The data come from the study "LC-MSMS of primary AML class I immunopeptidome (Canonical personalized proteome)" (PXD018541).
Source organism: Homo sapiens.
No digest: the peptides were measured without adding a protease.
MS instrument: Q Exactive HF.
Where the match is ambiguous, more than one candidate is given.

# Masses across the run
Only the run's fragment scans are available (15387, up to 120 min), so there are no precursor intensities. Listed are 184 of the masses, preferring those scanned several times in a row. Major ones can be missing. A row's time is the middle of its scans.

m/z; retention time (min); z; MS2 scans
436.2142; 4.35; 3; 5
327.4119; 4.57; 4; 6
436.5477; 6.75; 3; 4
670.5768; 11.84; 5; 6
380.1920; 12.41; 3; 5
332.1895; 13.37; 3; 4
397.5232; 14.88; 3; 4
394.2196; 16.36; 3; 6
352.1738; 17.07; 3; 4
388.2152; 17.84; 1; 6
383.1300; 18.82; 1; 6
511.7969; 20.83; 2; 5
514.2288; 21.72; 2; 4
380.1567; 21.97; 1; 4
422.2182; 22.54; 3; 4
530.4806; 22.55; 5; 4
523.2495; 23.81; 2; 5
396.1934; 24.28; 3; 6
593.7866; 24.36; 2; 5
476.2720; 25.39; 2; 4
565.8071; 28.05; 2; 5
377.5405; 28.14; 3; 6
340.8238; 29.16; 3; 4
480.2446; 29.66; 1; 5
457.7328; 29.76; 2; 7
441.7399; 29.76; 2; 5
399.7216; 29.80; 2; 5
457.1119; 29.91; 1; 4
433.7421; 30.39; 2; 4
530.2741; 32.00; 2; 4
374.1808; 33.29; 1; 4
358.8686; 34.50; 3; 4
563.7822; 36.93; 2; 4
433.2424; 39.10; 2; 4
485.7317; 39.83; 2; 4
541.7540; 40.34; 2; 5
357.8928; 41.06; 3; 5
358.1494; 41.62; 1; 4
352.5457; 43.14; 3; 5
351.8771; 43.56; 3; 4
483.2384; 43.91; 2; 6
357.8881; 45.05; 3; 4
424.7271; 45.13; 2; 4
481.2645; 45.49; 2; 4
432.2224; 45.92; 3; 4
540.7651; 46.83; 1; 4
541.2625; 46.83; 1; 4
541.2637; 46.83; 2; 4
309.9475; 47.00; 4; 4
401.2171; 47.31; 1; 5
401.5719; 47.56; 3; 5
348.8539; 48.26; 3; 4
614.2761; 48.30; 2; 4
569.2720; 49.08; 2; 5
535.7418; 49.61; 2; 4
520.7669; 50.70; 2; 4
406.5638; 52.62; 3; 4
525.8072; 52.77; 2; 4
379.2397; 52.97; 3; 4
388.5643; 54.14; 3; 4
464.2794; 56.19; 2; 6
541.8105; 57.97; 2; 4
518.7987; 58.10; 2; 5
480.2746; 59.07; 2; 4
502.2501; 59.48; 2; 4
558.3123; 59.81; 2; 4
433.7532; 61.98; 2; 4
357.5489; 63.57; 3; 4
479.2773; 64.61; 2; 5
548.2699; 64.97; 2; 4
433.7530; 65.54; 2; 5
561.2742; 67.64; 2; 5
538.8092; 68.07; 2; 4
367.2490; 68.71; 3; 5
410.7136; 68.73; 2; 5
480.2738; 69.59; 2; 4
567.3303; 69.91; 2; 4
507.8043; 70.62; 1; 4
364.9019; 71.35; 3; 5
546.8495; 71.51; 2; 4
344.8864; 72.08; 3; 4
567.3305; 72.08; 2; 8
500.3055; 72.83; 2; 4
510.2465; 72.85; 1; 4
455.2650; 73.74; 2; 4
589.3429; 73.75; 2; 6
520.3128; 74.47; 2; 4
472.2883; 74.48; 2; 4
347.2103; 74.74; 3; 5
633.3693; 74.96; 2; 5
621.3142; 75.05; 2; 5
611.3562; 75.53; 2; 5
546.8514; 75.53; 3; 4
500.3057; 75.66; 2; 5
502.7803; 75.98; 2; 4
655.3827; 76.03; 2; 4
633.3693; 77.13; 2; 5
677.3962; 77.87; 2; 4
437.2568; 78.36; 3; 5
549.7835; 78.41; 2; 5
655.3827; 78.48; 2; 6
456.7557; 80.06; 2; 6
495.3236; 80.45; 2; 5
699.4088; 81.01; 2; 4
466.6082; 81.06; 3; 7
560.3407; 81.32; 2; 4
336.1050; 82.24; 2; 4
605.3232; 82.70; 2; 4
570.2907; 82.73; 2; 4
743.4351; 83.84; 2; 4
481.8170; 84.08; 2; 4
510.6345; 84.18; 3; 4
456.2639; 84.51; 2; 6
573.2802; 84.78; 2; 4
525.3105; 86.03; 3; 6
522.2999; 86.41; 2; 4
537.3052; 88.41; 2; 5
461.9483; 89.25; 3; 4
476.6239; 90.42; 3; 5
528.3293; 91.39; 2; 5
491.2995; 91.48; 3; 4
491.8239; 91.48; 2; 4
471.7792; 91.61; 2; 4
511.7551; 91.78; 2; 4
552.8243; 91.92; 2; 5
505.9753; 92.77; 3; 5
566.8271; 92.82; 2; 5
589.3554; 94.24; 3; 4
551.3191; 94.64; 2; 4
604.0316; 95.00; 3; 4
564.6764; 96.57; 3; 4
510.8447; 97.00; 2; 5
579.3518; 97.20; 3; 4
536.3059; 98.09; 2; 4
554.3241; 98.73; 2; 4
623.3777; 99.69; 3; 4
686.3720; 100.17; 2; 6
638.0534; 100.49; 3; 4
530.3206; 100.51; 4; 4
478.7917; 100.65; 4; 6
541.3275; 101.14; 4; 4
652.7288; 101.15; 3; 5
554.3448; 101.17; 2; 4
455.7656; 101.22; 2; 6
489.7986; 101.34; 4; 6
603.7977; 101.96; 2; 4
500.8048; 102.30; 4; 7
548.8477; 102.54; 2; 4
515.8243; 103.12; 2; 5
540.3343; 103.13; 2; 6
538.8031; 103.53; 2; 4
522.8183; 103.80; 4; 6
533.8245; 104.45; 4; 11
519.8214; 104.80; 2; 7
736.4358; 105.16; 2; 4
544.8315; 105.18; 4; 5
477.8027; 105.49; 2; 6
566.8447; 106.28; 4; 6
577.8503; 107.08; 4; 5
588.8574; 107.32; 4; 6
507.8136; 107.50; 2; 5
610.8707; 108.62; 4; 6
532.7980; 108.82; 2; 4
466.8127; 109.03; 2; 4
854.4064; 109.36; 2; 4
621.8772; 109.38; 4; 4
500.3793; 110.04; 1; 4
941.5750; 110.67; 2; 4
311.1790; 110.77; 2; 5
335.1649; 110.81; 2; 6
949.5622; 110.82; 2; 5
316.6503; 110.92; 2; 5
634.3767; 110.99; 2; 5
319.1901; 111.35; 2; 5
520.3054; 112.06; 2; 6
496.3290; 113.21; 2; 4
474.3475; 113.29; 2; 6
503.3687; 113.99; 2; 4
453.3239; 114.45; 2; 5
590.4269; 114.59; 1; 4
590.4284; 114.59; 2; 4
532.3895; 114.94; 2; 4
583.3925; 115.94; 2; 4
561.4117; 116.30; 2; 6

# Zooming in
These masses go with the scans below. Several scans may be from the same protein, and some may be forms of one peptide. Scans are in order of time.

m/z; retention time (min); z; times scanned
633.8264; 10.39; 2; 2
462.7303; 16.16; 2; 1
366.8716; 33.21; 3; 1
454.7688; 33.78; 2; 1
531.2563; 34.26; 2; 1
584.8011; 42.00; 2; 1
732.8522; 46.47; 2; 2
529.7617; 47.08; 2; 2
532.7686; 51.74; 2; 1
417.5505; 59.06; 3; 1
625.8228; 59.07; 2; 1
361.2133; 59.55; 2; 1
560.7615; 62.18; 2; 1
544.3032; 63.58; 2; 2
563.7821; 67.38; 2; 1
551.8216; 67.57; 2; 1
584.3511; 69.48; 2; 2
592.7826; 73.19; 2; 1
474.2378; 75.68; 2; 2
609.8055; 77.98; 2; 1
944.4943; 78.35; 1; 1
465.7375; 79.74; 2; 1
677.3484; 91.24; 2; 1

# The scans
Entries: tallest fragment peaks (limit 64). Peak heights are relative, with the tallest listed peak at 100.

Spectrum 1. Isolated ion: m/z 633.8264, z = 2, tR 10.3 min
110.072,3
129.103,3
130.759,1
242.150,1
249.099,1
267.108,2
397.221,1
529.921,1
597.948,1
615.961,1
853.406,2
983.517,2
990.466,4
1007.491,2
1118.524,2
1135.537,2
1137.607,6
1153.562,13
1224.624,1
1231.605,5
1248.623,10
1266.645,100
Ions assigned:
397.22  y3+ +HQL
1137.61  y8+
267.11  b2+ +EH
1007.49  b7+
1135.54  b8+ +Q
242.15  y2-H2O+
983.52  y7-NH3+
249.10  b2-H2O+
853.41  b6-NH3+
990.47  b7-NH3+
1118.52  b8-NH3+
1266.65  parent+
110.07  immonium H
Ranking:
1. EHYRRQHQL	0.99
Source protein: Piezo-type mechanosensitive ion channel component 1 (PIEZO1, Q92508)

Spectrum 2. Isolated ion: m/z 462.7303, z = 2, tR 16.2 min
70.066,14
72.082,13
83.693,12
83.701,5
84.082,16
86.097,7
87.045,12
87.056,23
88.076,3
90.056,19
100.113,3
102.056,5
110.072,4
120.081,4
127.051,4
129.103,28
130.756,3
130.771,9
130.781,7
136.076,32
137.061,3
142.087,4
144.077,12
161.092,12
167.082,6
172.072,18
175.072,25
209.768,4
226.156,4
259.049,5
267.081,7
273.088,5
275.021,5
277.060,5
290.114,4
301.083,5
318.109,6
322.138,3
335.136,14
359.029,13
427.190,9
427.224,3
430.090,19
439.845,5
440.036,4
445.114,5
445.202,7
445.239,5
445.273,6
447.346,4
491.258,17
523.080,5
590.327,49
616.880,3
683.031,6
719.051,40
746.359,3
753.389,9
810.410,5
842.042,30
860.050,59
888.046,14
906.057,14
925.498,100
Ions assigned:
90.06  y1+ +A
161.09  y2+ +A
491.26  y5+ +RSS
590.33  y6+ +V
753.39  y7+ +Y
810.41  y8+ +G
172.07  b2+ +NG
335.14  b3+ +Y
318.11  b3-NH3+
746.36  b7-H2O+
87.06  a1+
144.08  a2+
72.08  immonium V
136.08  immonium Y
Ranking:
1. NGYVRSSAA	0.99
Source protein: Serine palmitoyltransferase 2 (SPTLC2, O15270)

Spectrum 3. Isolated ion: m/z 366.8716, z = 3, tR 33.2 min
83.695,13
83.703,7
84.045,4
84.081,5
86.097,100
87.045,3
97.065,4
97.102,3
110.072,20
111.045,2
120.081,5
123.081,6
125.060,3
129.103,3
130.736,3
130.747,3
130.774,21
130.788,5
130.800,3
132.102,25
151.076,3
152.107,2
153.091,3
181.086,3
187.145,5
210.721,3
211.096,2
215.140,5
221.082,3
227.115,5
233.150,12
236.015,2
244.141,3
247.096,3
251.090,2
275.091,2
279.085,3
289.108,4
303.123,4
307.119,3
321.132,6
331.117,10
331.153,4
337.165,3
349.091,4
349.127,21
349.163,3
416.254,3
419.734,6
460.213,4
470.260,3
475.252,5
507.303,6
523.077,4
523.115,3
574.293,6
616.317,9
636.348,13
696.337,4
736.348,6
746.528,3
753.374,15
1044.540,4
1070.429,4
Ions assigned:
132.10  y1+ +L
233.15  y2+ +T
244.14  b2+ +SR
460.21  b4+ +SE
616.32  b5+ +R
753.37  b6+ +H
215.14  y2-H2O+
227.12  b2-NH3+
736.35  b6-NH3+
475.25  b8-H2O++
84.05  immonium E-H2O
86.10  immonium L/I
110.07  immonium H
Ranking:
1. SRSERHLTL	0.99
Source protein: Ubiquitin carboxyl-terminal hydrolase 34 (USP34, Q70CQ2)

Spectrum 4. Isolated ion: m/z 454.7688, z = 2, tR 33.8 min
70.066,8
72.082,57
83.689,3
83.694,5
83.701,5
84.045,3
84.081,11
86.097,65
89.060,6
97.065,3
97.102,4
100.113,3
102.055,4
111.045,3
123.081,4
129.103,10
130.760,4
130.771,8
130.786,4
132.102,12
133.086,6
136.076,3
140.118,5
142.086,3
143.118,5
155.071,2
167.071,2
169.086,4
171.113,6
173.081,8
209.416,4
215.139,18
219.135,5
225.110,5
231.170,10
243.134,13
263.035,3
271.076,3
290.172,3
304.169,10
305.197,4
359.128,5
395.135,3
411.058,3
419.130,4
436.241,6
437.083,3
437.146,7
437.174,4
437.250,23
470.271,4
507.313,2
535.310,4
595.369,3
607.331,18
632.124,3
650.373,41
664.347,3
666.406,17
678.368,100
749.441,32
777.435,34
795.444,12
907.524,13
Ions assigned:
132.10  y1+ +L
231.17  y2+ +V
595.37  y5+ +RHA
666.41  y6+ +A
795.44  y7+ +E
243.13  b2+ +LE
470.27  b4+ +AR
607.33  b5+ +H
304.17  b5++
678.37  b6+ +A
777.44  b7+ +V
215.14  a2+
650.37  a6+
749.44  a7+
143.12  int AV-CO
171.11  int AV
436.24  int ARHA
72.08  immonium V
84.05  immonium E-H2O
86.10  immonium L/I
102.06  immonium E
Ranking:
1. LEARHAVL	0.99
Source protein: Tuberin (TSC2, P49815)

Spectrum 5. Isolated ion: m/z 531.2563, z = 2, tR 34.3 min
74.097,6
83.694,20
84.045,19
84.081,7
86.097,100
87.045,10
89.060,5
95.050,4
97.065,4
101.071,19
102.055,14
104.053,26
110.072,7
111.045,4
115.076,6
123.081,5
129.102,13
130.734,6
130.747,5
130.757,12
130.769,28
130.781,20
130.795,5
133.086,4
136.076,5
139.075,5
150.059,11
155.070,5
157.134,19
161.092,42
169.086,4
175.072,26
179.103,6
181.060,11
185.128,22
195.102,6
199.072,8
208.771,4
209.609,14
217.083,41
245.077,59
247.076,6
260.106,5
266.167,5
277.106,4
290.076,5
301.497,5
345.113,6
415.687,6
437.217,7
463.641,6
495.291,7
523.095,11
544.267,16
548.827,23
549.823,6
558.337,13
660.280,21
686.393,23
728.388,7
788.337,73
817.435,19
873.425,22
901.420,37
Ions assigned:
161.09  y2+ +AA
558.34  y5+ +RQL
686.39  y6+ +Q
817.44  y7+ +M
245.08  b2+ +DE
660.28  b5+ +MQR
788.34  b6+ +Q
901.42  b7+ +L
217.08  a2+
873.43  a7+
157.13  int LA-CO
185.13  int LA
260.11  int MQ
544.27  int MQRQ
84.05  immonium E-H2O
86.10  immonium L/I
101.07  immonium Q
102.06  immonium E
104.05  immonium M
Ranking:
1. DEMQRQLAA	0.99
Source protein: Protein bicaudal D homolog 1 (BICD1, Q96G01) (or a close relative)

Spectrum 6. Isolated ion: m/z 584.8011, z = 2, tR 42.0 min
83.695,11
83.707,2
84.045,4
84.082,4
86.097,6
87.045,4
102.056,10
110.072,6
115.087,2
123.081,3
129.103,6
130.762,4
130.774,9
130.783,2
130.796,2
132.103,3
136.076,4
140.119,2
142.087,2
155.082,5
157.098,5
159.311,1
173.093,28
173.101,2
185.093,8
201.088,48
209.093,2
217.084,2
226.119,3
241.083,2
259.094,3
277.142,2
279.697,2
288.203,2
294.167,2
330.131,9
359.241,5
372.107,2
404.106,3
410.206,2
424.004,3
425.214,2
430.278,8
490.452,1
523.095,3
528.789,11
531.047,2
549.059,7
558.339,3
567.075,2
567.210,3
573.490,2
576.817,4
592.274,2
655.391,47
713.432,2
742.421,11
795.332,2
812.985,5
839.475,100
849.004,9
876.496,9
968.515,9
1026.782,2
Ions assigned:
132.10  y1+ +L
288.20  y2+ +R
359.24  y3+ +A
430.28  y4+ +A
558.34  y5+ +Q
655.39  y6+ +P
742.42  y7+ +S
839.48  y8+ +P
968.52  y9+ +E
201.09  b2+ +AE
330.13  b3+ +E
173.09  a2+
157.10  int PS-CO
185.09  int PS
226.12  int PQ
241.08  int EE-H2O
259.09  int EE
410.21  int PSPQ
84.05  immonium E-H2O
86.10  immonium L/I
102.06  immonium E
Ranking:
1. AEEPSPQAARL	0.99
Source protein: Suppressor of cytokine signaling 2 (SOCS2, O14508)

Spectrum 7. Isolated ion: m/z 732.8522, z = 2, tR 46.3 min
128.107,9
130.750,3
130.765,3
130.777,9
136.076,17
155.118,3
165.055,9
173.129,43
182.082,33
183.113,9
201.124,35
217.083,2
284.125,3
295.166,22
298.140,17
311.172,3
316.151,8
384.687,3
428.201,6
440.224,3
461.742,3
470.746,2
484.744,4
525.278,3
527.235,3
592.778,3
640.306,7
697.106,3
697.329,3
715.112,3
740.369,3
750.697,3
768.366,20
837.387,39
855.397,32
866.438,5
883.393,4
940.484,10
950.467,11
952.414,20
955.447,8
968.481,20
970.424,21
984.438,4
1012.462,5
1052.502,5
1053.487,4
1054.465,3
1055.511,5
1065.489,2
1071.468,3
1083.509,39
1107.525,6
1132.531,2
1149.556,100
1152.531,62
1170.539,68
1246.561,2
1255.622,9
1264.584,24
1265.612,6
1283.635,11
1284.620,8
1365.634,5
Ions assigned:
182.08  y1+ +Y
295.17  y2+ +L
866.44  y8+
1052.50  y10+ +GE
1149.56  y11+ +P
1264.58  y12+ +D
1365.63  y13+ +T
201.12  b2+ +VT
316.15  b3+ +D
955.45  b9+
1083.51  b11+ +GA
1170.54  b12+ +S
1283.64  b13+ +L
1132.53  y11-NH3+
1246.56  y12-H2O+
183.11  b2-H2O+
298.14  b3-H2O+
1065.49  b11-H2O+
1152.53  b12-H2O+
1265.61  b13-H2O+
173.13  a2+
1055.51  a11+
1255.62  a13+
217.08  int TD
284.13  int PGE
440.22  int PGER
640.31  int PGEREA
136.08  immonium Y
Ranking:
1. VTDPGEREAGASLY	0.99
Source protein: Piezo-type mechanosensitive ion channel component 1 (PIEZO1, Q92508)

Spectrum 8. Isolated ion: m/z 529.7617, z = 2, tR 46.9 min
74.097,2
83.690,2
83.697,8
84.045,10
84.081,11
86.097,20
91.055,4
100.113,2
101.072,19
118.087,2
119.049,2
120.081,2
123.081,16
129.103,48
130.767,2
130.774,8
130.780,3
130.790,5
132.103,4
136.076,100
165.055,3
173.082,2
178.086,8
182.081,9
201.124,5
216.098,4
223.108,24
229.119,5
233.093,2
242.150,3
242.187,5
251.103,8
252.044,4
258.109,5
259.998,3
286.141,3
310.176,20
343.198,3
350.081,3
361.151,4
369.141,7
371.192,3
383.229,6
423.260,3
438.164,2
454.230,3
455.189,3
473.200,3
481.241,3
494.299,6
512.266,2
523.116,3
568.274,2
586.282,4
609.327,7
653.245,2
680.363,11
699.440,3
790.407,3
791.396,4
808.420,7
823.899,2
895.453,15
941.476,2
Ions assigned:
182.08  y1+ +Y
310.18  y2+ +K
423.26  y3+ +L
494.30  y4+ +A
609.33  y5+ +D
680.36  y6+ +A
808.42  y7+ +Q
895.45  y8+ +S
251.10  b2+ +YS
790.41  y7-H2O+
791.40  y7-NH3+
233.09  b2-H2O+
361.15  b3-H2O+
223.11  a2+
216.10  int SQ
242.19  int LK
258.11  int ADA
371.19  int ADAL
84.05  immonium Q-NH3
84.08  immonium K-NH3
86.10  immonium L/I
101.07  immonium Q
136.08  immonium Y
Ranking:
1. YSQADALKY	0.99
Source protein: Histone-lysine N-methyltransferase EZH1 (EZH1, Q92800) (or a close relative)

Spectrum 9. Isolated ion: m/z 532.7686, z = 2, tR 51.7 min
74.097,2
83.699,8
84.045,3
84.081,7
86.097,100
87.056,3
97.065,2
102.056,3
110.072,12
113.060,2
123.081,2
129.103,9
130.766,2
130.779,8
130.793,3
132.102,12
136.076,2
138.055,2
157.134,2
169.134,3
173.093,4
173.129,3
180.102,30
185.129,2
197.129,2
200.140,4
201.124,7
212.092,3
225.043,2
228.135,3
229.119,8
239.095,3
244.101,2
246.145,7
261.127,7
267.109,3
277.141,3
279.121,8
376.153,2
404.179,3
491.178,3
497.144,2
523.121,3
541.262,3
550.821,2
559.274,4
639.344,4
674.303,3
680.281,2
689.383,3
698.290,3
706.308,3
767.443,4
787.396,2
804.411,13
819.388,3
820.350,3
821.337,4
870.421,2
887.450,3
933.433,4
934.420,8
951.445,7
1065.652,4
Ions assigned:
132.10  y1+ +I
246.15  y2+ +N
689.38  y6+
804.41  y7+ +D
951.45  y8+ +M[Oxidation]
261.13  b2+ +IM[Oxidation]
376.15  b3+ +D
491.18  b4+ +D
706.31  b6+ +KS
819.39  b7+ +L
933.43  b8+ +N
228.14  y2-H2O+
229.12  y2-NH3+
887.45  y8-CH4SO+
934.42  y8-NH3+
197.13  b2-CH4SO+
173.13  int SL-CO
201.12  int SL
84.08  immonium K-NH3
86.10  immonium L/I
87.06  immonium N
Ranking:
1. IM[Oxidation]DDKSLNI	0.99
Source protein: Ras GTPase-activating-like protein IQGAP1 (IQGAP1, P46940)

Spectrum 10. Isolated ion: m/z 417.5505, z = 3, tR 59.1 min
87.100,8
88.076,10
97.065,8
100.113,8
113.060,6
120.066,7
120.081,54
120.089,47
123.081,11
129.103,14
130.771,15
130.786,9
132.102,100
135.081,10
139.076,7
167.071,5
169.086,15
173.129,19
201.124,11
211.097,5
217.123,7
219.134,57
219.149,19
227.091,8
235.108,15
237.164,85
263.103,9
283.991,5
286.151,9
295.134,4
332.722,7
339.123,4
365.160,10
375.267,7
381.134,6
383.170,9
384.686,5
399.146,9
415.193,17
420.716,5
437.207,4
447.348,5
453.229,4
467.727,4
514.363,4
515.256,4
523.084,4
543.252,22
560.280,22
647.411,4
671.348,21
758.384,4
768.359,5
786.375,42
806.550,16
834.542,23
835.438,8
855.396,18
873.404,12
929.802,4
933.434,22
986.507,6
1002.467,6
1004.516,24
Ions assigned:
132.10  y1+ +L
219.13  y2+ +S
286.15  b2+ +RE
415.19  b3+ +E
543.25  b4+ +Q
671.35  b5+ +K
786.38  b6+ +D
560.28  b9++ +FVS
201.12  y2-H2O+
768.36  b6-H2O+
384.69  b6-H2O++
515.26  a4+
758.38  a6+
235.11  int DF-CO
263.10  int DF
120.08  immonium F
Ranking:
1. REEQKDFVSL	0.99
Source protein: Serine palmitoyltransferase 2 (SPTLC2, O15270)

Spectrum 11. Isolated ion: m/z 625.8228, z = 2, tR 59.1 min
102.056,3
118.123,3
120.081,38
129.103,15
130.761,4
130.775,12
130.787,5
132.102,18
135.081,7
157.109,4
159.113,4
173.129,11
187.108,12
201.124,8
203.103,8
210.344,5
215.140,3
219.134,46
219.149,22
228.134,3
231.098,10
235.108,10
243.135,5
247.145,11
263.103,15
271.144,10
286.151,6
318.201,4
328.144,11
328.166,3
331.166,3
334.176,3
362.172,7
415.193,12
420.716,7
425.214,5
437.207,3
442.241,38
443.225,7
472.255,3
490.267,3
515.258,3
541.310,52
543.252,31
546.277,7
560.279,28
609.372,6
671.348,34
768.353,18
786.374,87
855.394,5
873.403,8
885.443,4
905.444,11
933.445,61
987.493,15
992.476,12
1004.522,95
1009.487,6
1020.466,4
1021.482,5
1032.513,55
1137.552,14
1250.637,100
Same neutral mass as scan 10, at another charge and at about the same time. The peaks in common include that scan's b2+, b3+, b4+, b5+, b6+, b9++, y1+ and y2+.
Ions assigned:
132.10  y1+ +L
219.13  y2+ +S
318.20  y3+ +V
286.15  b2+ +RE
415.19  b3+ +E
543.25  b4+ +Q
671.35  b5+ +K
786.37  b6+ +D
933.45  b7+ +F
1032.51  b8+ +V
560.28  b9++ +S
201.12  y2-H2O+
515.26  a4+
905.44  a7+
1004.52  a8+
1250.64  parent+
159.11  int VS-CO
187.11  int VS
219.15  int FV-CO
235.11  int DF-CO
247.15  int FV
263.10  int DF
334.18  int FVS
362.17  int DFV
490.27  int KDFV
102.06  immonium E
120.08  immonium F
Ranking:
1. REEQKDFVSL	0.99
Source protein: Serine palmitoyltransferase 2 (SPTLC2, O15270)

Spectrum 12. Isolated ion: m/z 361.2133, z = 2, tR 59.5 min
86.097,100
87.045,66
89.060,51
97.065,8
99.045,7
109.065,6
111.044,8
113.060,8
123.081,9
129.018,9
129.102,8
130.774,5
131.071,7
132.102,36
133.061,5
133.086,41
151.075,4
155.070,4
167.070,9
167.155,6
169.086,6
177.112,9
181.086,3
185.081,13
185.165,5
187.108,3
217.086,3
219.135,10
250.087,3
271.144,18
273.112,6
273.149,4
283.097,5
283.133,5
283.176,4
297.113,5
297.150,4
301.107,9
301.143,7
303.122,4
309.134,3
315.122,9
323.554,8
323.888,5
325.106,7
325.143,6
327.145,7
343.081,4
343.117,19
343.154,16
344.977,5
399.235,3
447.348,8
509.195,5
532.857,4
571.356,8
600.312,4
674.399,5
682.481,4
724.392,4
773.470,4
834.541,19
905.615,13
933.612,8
Ions assigned: none
Ranking: no peptide assigned

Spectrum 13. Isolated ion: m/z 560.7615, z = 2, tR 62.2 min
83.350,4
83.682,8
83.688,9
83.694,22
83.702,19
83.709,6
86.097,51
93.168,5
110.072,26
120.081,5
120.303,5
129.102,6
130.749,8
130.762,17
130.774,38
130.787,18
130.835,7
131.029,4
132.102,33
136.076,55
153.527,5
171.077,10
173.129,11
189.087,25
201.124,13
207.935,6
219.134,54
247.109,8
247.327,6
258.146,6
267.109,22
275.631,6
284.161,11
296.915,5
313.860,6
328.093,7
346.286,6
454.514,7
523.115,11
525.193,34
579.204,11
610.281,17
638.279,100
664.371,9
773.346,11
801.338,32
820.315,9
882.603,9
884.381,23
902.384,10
Ions assigned:
132.10  y1+ +L
219.13  y2+ +S
267.11  b2+ +HE
525.19  b4+ +EE
638.28  b5+ +I
801.34  b6+ +Y
902.38  b7+ +T
201.12  y2-H2O+
884.38  b7-H2O+
610.28  a5+
773.35  a6+
171.08  int TS-H2O
189.09  int TS
86.10  immonium L/I
110.07  immonium H
136.08  immonium Y
Ranking:
1. HEEEIYTSL	0.99
Source protein: C-type lectin domain family 9 member A (CLEC9A, Q6UXN8)

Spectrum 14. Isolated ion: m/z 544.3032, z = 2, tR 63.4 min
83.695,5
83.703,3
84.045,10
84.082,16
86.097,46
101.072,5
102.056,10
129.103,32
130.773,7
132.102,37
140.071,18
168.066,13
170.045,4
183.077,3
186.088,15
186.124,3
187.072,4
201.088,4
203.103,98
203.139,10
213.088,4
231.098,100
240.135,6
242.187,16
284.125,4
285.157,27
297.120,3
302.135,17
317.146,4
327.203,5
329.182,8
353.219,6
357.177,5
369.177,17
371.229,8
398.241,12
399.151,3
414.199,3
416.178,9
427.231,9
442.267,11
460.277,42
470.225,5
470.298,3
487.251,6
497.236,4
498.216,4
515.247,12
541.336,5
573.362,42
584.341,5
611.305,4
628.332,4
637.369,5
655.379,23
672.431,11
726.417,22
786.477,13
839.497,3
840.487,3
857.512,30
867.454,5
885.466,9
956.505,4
Ions assigned:
132.10  y1+ +L
203.14  y2+ +A
460.28  y4+ +KE
573.36  y5+ +I
672.43  y6+ +V
786.48  y7+ +N
857.51  y8+ +A
231.10  b2+ +TE
302.14  b3+ +A
416.18  b4+ +N
515.25  b5+ +V
628.33  b6+ +I
885.47  b8+ +KE
956.51  b9+ +A
442.27  y4-H2O+
839.50  y8-H2O+
840.49  y8-NH3+
213.09  b2-H2O+
284.13  b3-H2O+
399.15  b4-NH3+
497.24  b5-H2O+
498.22  b5-NH3+
611.31  b6-NH3+
867.45  b8-H2O+
203.10  a2+
487.25  a5+
183.08  int EA-H2O
186.09  int AN
201.09  int EA
242.19  int IK
285.16  int ANV
327.20  int NVI
329.18  int KEA
353.22  int IKE-H2O
371.23  int IKE
398.24  int ANVI
414.20  int EANV
470.30  int VIKE
84.05  immonium E-H2O
84.08  immonium K-NH3
86.10  immonium L/I
102.06  immonium E
Ranking:
1. TEANVIKEAL	0.99
Source protein: Nuclear receptor coactivator 7 (NCOA7, Q8NI08)

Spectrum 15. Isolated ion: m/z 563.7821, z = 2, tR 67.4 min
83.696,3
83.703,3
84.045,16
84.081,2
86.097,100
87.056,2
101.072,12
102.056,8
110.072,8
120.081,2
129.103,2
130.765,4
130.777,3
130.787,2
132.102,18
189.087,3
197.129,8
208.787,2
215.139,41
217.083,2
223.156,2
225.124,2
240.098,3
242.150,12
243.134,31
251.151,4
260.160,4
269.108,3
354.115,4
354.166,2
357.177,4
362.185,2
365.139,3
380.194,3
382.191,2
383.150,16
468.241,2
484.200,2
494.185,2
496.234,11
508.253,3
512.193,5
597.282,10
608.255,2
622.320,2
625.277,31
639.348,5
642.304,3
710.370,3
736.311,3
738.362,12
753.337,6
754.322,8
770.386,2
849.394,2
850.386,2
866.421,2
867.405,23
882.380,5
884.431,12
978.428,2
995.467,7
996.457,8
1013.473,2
Ions assigned:
132.10  y1+ +L
260.16  y2+ +Q
639.35  y5+ +HIE
770.39  y6+ +M
884.43  y7+ +N
1013.47  y8+ +E
243.13  b2+ +LE
357.18  b3+ +N
625.28  b5+ +MH
738.36  b6+ +I
867.41  b7+ +E
995.47  b8+ +Q
242.15  y2-H2O+
622.32  y5-NH3+
866.42  y7-H2O+
225.12  b2-H2O+
608.26  b5-NH3+
849.39  b7-H2O+
978.43  b8-NH3+
215.14  a2+
597.28  a5+
710.37  a6+
223.16  int HI-CO
251.15  int HI
269.11  int MH
362.19  int HIE-H2O
380.19  int HIE
382.19  int MHI
383.15  int NMH
496.23  int NMHI
508.25  int HIEQ
512.19  int ENMH
84.05  immonium E-H2O
86.10  immonium L/I
87.06  immonium N
101.07  immonium Q
102.06  immonium E
110.07  immonium H
Ranking:
1. LENMHIEQL	0.99
Source protein: Nuclear receptor coactivator 7 (NCOA7, Q8NI08)

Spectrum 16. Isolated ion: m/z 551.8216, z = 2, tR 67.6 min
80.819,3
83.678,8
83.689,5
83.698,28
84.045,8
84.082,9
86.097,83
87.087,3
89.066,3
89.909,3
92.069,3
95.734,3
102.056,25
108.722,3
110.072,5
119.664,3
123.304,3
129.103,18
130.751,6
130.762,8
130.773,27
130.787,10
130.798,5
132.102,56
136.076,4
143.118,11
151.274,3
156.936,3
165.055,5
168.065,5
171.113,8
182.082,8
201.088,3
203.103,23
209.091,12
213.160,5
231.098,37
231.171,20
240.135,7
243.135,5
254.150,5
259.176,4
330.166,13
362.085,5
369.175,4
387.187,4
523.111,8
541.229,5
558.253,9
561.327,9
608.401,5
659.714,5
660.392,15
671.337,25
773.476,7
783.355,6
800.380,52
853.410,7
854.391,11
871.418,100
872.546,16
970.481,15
Ions assigned:
132.10  y1+ +L
561.33  y5+
660.39  y6+ +V
773.48  y7+ +L
872.55  y8+ +V
231.10  b2+ +TE
330.17  b3+ +V
203.10  a2+
84.05  immonium E-H2O
84.08  immonium K-NH3
86.10  immonium L/I
102.06  immonium E
Ranking:
1. TEVLVTAEKL	0.90
Source protein: Protein angel homolog 2 (ANGEL2, Q5VTE6)

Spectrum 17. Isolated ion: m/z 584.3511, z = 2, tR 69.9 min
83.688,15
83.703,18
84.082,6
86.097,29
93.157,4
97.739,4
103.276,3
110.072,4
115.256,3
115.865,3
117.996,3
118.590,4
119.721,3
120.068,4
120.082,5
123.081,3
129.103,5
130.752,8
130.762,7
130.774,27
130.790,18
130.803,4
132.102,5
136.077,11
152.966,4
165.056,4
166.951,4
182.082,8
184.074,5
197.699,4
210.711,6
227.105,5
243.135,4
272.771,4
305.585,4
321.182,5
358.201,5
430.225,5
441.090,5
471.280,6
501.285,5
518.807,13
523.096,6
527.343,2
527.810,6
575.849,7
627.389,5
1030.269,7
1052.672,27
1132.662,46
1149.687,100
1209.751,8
Ions assigned:
132.10  y1+ +L
358.20  y3+ +PE
471.28  y4+ +I
627.39  y5+ +R
1052.67  y8+ +RRL
518.81  b8++
243.14  y2-H2O+
575.85  parent-NH3++
86.10  immonium L/I
Ranking:
1. DRRLRIPEL	0.99
Source protein: Piezo-type mechanosensitive ion channel component 1 (PIEZO1, Q92508)

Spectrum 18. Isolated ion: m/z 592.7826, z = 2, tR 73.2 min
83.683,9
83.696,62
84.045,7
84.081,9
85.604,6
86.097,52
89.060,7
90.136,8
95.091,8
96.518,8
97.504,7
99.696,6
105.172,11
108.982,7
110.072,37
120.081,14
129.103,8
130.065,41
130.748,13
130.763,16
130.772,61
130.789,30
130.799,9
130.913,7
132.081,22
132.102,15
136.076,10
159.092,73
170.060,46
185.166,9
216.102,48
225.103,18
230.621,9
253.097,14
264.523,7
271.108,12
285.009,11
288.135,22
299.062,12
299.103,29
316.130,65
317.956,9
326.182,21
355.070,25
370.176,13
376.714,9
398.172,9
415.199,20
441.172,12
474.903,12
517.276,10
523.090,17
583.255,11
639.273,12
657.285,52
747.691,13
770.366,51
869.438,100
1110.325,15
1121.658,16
Ions assigned:
132.10  y1+ +I
326.18  y3+ +HG
657.29  y6+ +SDE
770.37  y7+ +I
869.44  y8+ +V
316.13  b2+ +WE
415.20  b3+ +V
639.27  y6-H2O+
288.14  a2+
84.05  immonium E-H2O
86.10  immonium L/I
110.07  immonium H
159.09  immonium W
Ranking:
1. WEVISDEHGI	0.99
Source protein: Tubulin beta chain (TUBB, P07437) (or a close relative)

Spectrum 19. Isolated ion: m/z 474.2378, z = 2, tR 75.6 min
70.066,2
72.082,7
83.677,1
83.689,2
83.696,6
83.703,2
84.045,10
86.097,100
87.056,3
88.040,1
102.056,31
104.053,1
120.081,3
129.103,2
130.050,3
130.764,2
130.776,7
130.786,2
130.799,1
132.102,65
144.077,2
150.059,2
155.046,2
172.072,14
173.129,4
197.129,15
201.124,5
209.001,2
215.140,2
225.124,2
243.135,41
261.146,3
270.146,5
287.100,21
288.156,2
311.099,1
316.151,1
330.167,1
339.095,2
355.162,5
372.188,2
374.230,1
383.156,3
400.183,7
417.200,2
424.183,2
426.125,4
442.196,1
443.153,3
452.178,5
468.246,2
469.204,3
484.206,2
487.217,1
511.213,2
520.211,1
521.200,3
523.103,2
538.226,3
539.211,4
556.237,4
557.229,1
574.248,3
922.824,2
Ions assigned:
132.10  y1+ +L
261.15  y2+ +E
374.23  y3+ +L
172.07  b2+ +NG
287.10  b3+ +D
400.18  b4+ +I
487.22  b5+ +S
574.25  b6+ +S
243.14  y2-H2O+
155.05  b2-NH3+
383.16  b4-NH3+
469.20  b5-H2O+
556.24  b6-H2O+
87.06  a1+
144.08  a2+
372.19  a4+
173.13  int IS-CO
201.12  int IS
270.15  int ISS-H2O
288.16  int ISS
316.15  int DIS
330.17  int SLE
417.20  int SSLE
84.05  immonium E-H2O
86.10  immonium L/I
88.04  immonium D
102.06  immonium E
Ranking:
1. NGDISSLEL	0.99
Source protein: Nuclear receptor coactivator 7 (NCOA7, Q8NI08)

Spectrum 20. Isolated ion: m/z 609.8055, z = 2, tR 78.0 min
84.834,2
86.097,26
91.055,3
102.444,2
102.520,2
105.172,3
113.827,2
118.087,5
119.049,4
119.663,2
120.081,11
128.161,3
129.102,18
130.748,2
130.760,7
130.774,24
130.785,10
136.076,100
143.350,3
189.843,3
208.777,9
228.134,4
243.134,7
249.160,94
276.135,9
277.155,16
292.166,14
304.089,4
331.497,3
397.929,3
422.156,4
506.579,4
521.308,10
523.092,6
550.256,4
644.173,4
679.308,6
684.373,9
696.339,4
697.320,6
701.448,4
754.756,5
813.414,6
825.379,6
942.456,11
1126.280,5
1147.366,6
Ions assigned:
118.09  y1+ +V
521.31  y4+ +KFQ
684.37  y5+ +Y
813.41  y6+ +E
942.46  y7+ +E
277.16  b2+ +YL
228.13  y2-H2O+
249.16  a2+
243.13  int LE
276.14  int FQ
292.17  int YK
422.16  int EEY
86.10  immonium L/I
120.08  immonium F
136.08  immonium Y
Ranking:
1. YLEEYKFQV	0.99
Source protein: Suppressor of cytokine signaling 2 (SOCS2, O14508)

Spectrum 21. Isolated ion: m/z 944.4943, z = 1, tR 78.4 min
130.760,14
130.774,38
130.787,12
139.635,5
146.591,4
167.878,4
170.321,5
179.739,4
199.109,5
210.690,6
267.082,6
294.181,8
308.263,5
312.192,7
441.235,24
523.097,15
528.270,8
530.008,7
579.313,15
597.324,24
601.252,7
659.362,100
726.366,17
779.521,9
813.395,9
Ions assigned:
659.36  y6+
597.32  b6+
726.37  b7+ +E
813.40  b8+ +S
579.31  b6-H2O+
199.11  int PT
294.18  int PTI-H2O
312.19  int PTI
441.24  int PTIE
528.27  int PTIES
Ranking:
1. GEVPTIESL	0.90
Source protein: Ras GTPase-activating-like protein IQGAP1 (IQGAP1, P46940)

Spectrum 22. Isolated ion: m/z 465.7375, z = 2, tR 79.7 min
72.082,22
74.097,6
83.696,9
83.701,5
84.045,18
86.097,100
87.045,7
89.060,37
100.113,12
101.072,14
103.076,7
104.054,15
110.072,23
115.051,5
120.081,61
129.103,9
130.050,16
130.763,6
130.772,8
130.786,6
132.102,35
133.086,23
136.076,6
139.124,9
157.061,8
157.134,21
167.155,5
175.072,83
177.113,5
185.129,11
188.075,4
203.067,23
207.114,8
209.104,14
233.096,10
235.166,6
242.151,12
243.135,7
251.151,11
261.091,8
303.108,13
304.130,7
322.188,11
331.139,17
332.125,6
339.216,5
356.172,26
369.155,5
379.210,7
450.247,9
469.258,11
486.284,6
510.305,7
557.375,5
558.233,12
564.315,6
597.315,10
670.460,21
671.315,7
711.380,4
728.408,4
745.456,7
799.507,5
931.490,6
Ions assigned:
132.10  y1+ +L
510.31  y4+ +HLQ
728.41  y6+ +FA
203.07  b2+ +DS
558.23  b5+ +FAH
671.32  b6+ +L
242.15  y2-H2O+
243.14  y2-NH3+
564.32  y5-NH3+
711.38  y6-NH3+
332.13  b3-H2O+
175.07  a2+
209.10  int AH
251.15  int HL
322.19  int AHL
356.17  int FAH
379.21  int HLQ
450.25  int AHLQ
469.26  int FAHL
84.05  immonium Q-NH3
86.10  immonium L/I
101.07  immonium Q
110.07  immonium H
120.08  immonium F
Ranking:
1. DSFAHLQL	0.99
Source protein: E3 ubiquitin-protein ligase RNF146 (RNF146, Q9NTX7)

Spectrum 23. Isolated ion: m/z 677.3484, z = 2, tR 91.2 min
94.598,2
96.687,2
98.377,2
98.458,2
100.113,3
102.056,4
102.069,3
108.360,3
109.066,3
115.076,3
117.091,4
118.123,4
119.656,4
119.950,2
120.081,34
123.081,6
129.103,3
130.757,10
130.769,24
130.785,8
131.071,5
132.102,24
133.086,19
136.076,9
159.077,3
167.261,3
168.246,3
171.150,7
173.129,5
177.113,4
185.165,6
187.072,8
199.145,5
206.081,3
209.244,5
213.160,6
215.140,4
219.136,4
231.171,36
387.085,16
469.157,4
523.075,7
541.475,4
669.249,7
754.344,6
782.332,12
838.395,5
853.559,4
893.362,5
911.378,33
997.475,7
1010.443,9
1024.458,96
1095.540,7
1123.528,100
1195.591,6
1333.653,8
Ions assigned:
132.10  y1+ +L
231.17  y2+ +V
187.07  b2+ +GE
669.25  b6+
782.33  b7+ +I
911.38  b8+ +E
1024.46  b9+ +L
1123.53  b10+ +V
213.16  y2-H2O+
893.36  b8-H2O+
159.08  a2+
1095.54  a10+
171.15  int VV-CO
199.15  int VV
102.06  immonium E
Ranking:
1. GESEEHIELVVL	0.99
Source protein: Embigin (EMB, Q6PCB8)

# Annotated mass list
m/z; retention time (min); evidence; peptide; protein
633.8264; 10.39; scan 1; EHYRRQHQL; PIEZO1
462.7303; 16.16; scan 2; NGYVRSSAA; SPTLC2
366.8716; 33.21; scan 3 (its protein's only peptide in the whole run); SRSERHLTL; USP34 (rests on one peptide)
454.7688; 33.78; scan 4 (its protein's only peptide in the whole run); LEARHAVL; TSC2 (rests on one peptide)
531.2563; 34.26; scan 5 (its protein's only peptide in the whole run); DEMQRQLAA; BICD1 (or a close relative) (rests on one peptide)
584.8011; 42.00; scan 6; AEEPSPQAARL; SOCS2
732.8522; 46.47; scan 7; VTDPGEREAGASLY; PIEZO1
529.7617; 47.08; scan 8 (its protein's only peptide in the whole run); YSQADALKY; EZH1 (or a close relative) (rests on one peptide)
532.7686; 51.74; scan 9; IM[Oxidation]DDKSLNI; IQGAP1
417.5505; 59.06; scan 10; REEQKDFVSL; SPTLC2
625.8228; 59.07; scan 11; REEQKDFVSL; SPTLC2
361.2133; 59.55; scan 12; unlabelled; -
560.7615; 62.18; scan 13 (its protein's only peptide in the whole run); HEEEIYTSL; CLEC9A (rests on one peptide)
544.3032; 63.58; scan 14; TEANVIKEAL; NCOA7
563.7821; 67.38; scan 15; LENMHIEQL; NCOA7
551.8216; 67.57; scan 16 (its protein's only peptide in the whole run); TEVLVTAEKL; ANGEL2 (rests on one peptide)
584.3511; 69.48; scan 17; DRRLRIPEL; PIEZO1
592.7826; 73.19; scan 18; WEVISDEHGI; TUBB (or a close relative)
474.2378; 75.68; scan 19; NGDISSLEL; NCOA7
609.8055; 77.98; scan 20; YLEEYKFQV; SOCS2
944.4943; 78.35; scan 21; GEVPTIESL; IQGAP1
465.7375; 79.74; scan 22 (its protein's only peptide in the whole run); DSFAHLQL; RNF146 (rests on one peptide)
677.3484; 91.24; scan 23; GESEEHIELVVL; EMB

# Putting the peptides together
- Scans 1, 7 and 17: 3 peptides of Piezo-type mechanosensitive ion channel component 1 (PIEZO1, Q92508). These scans cover residues 950-958, 1625-1638 and 1651-1659 of its 2521 residues.
- Scans 2, 10 and 11: 2 peptides of Serine palmitoyltransferase 2 (SPTLC2, O15270). These scans cover residues 27-35 and 105-114 of its 562 residues.
- Scans 6 and 20: 2 peptides of Suppressor of cytokine signaling 2 (SOCS2, O14508). These scans cover residues 26-36 and 190-198 of its 198 residues.
- Scans 9 and 21: 2 peptides of Ras GTPase-activating-like protein IQGAP1 (IQGAP1, P46940). These scans cover residues 1079-1087 and 1332-1340 of its 1657 residues.
- Scans 14, 15 and 19: 3 peptides of Nuclear receptor coactivator 7 (NCOA7, Q8NI08). These scans cover residues 597-606, 783-791 and 886-894 of its 942 residues.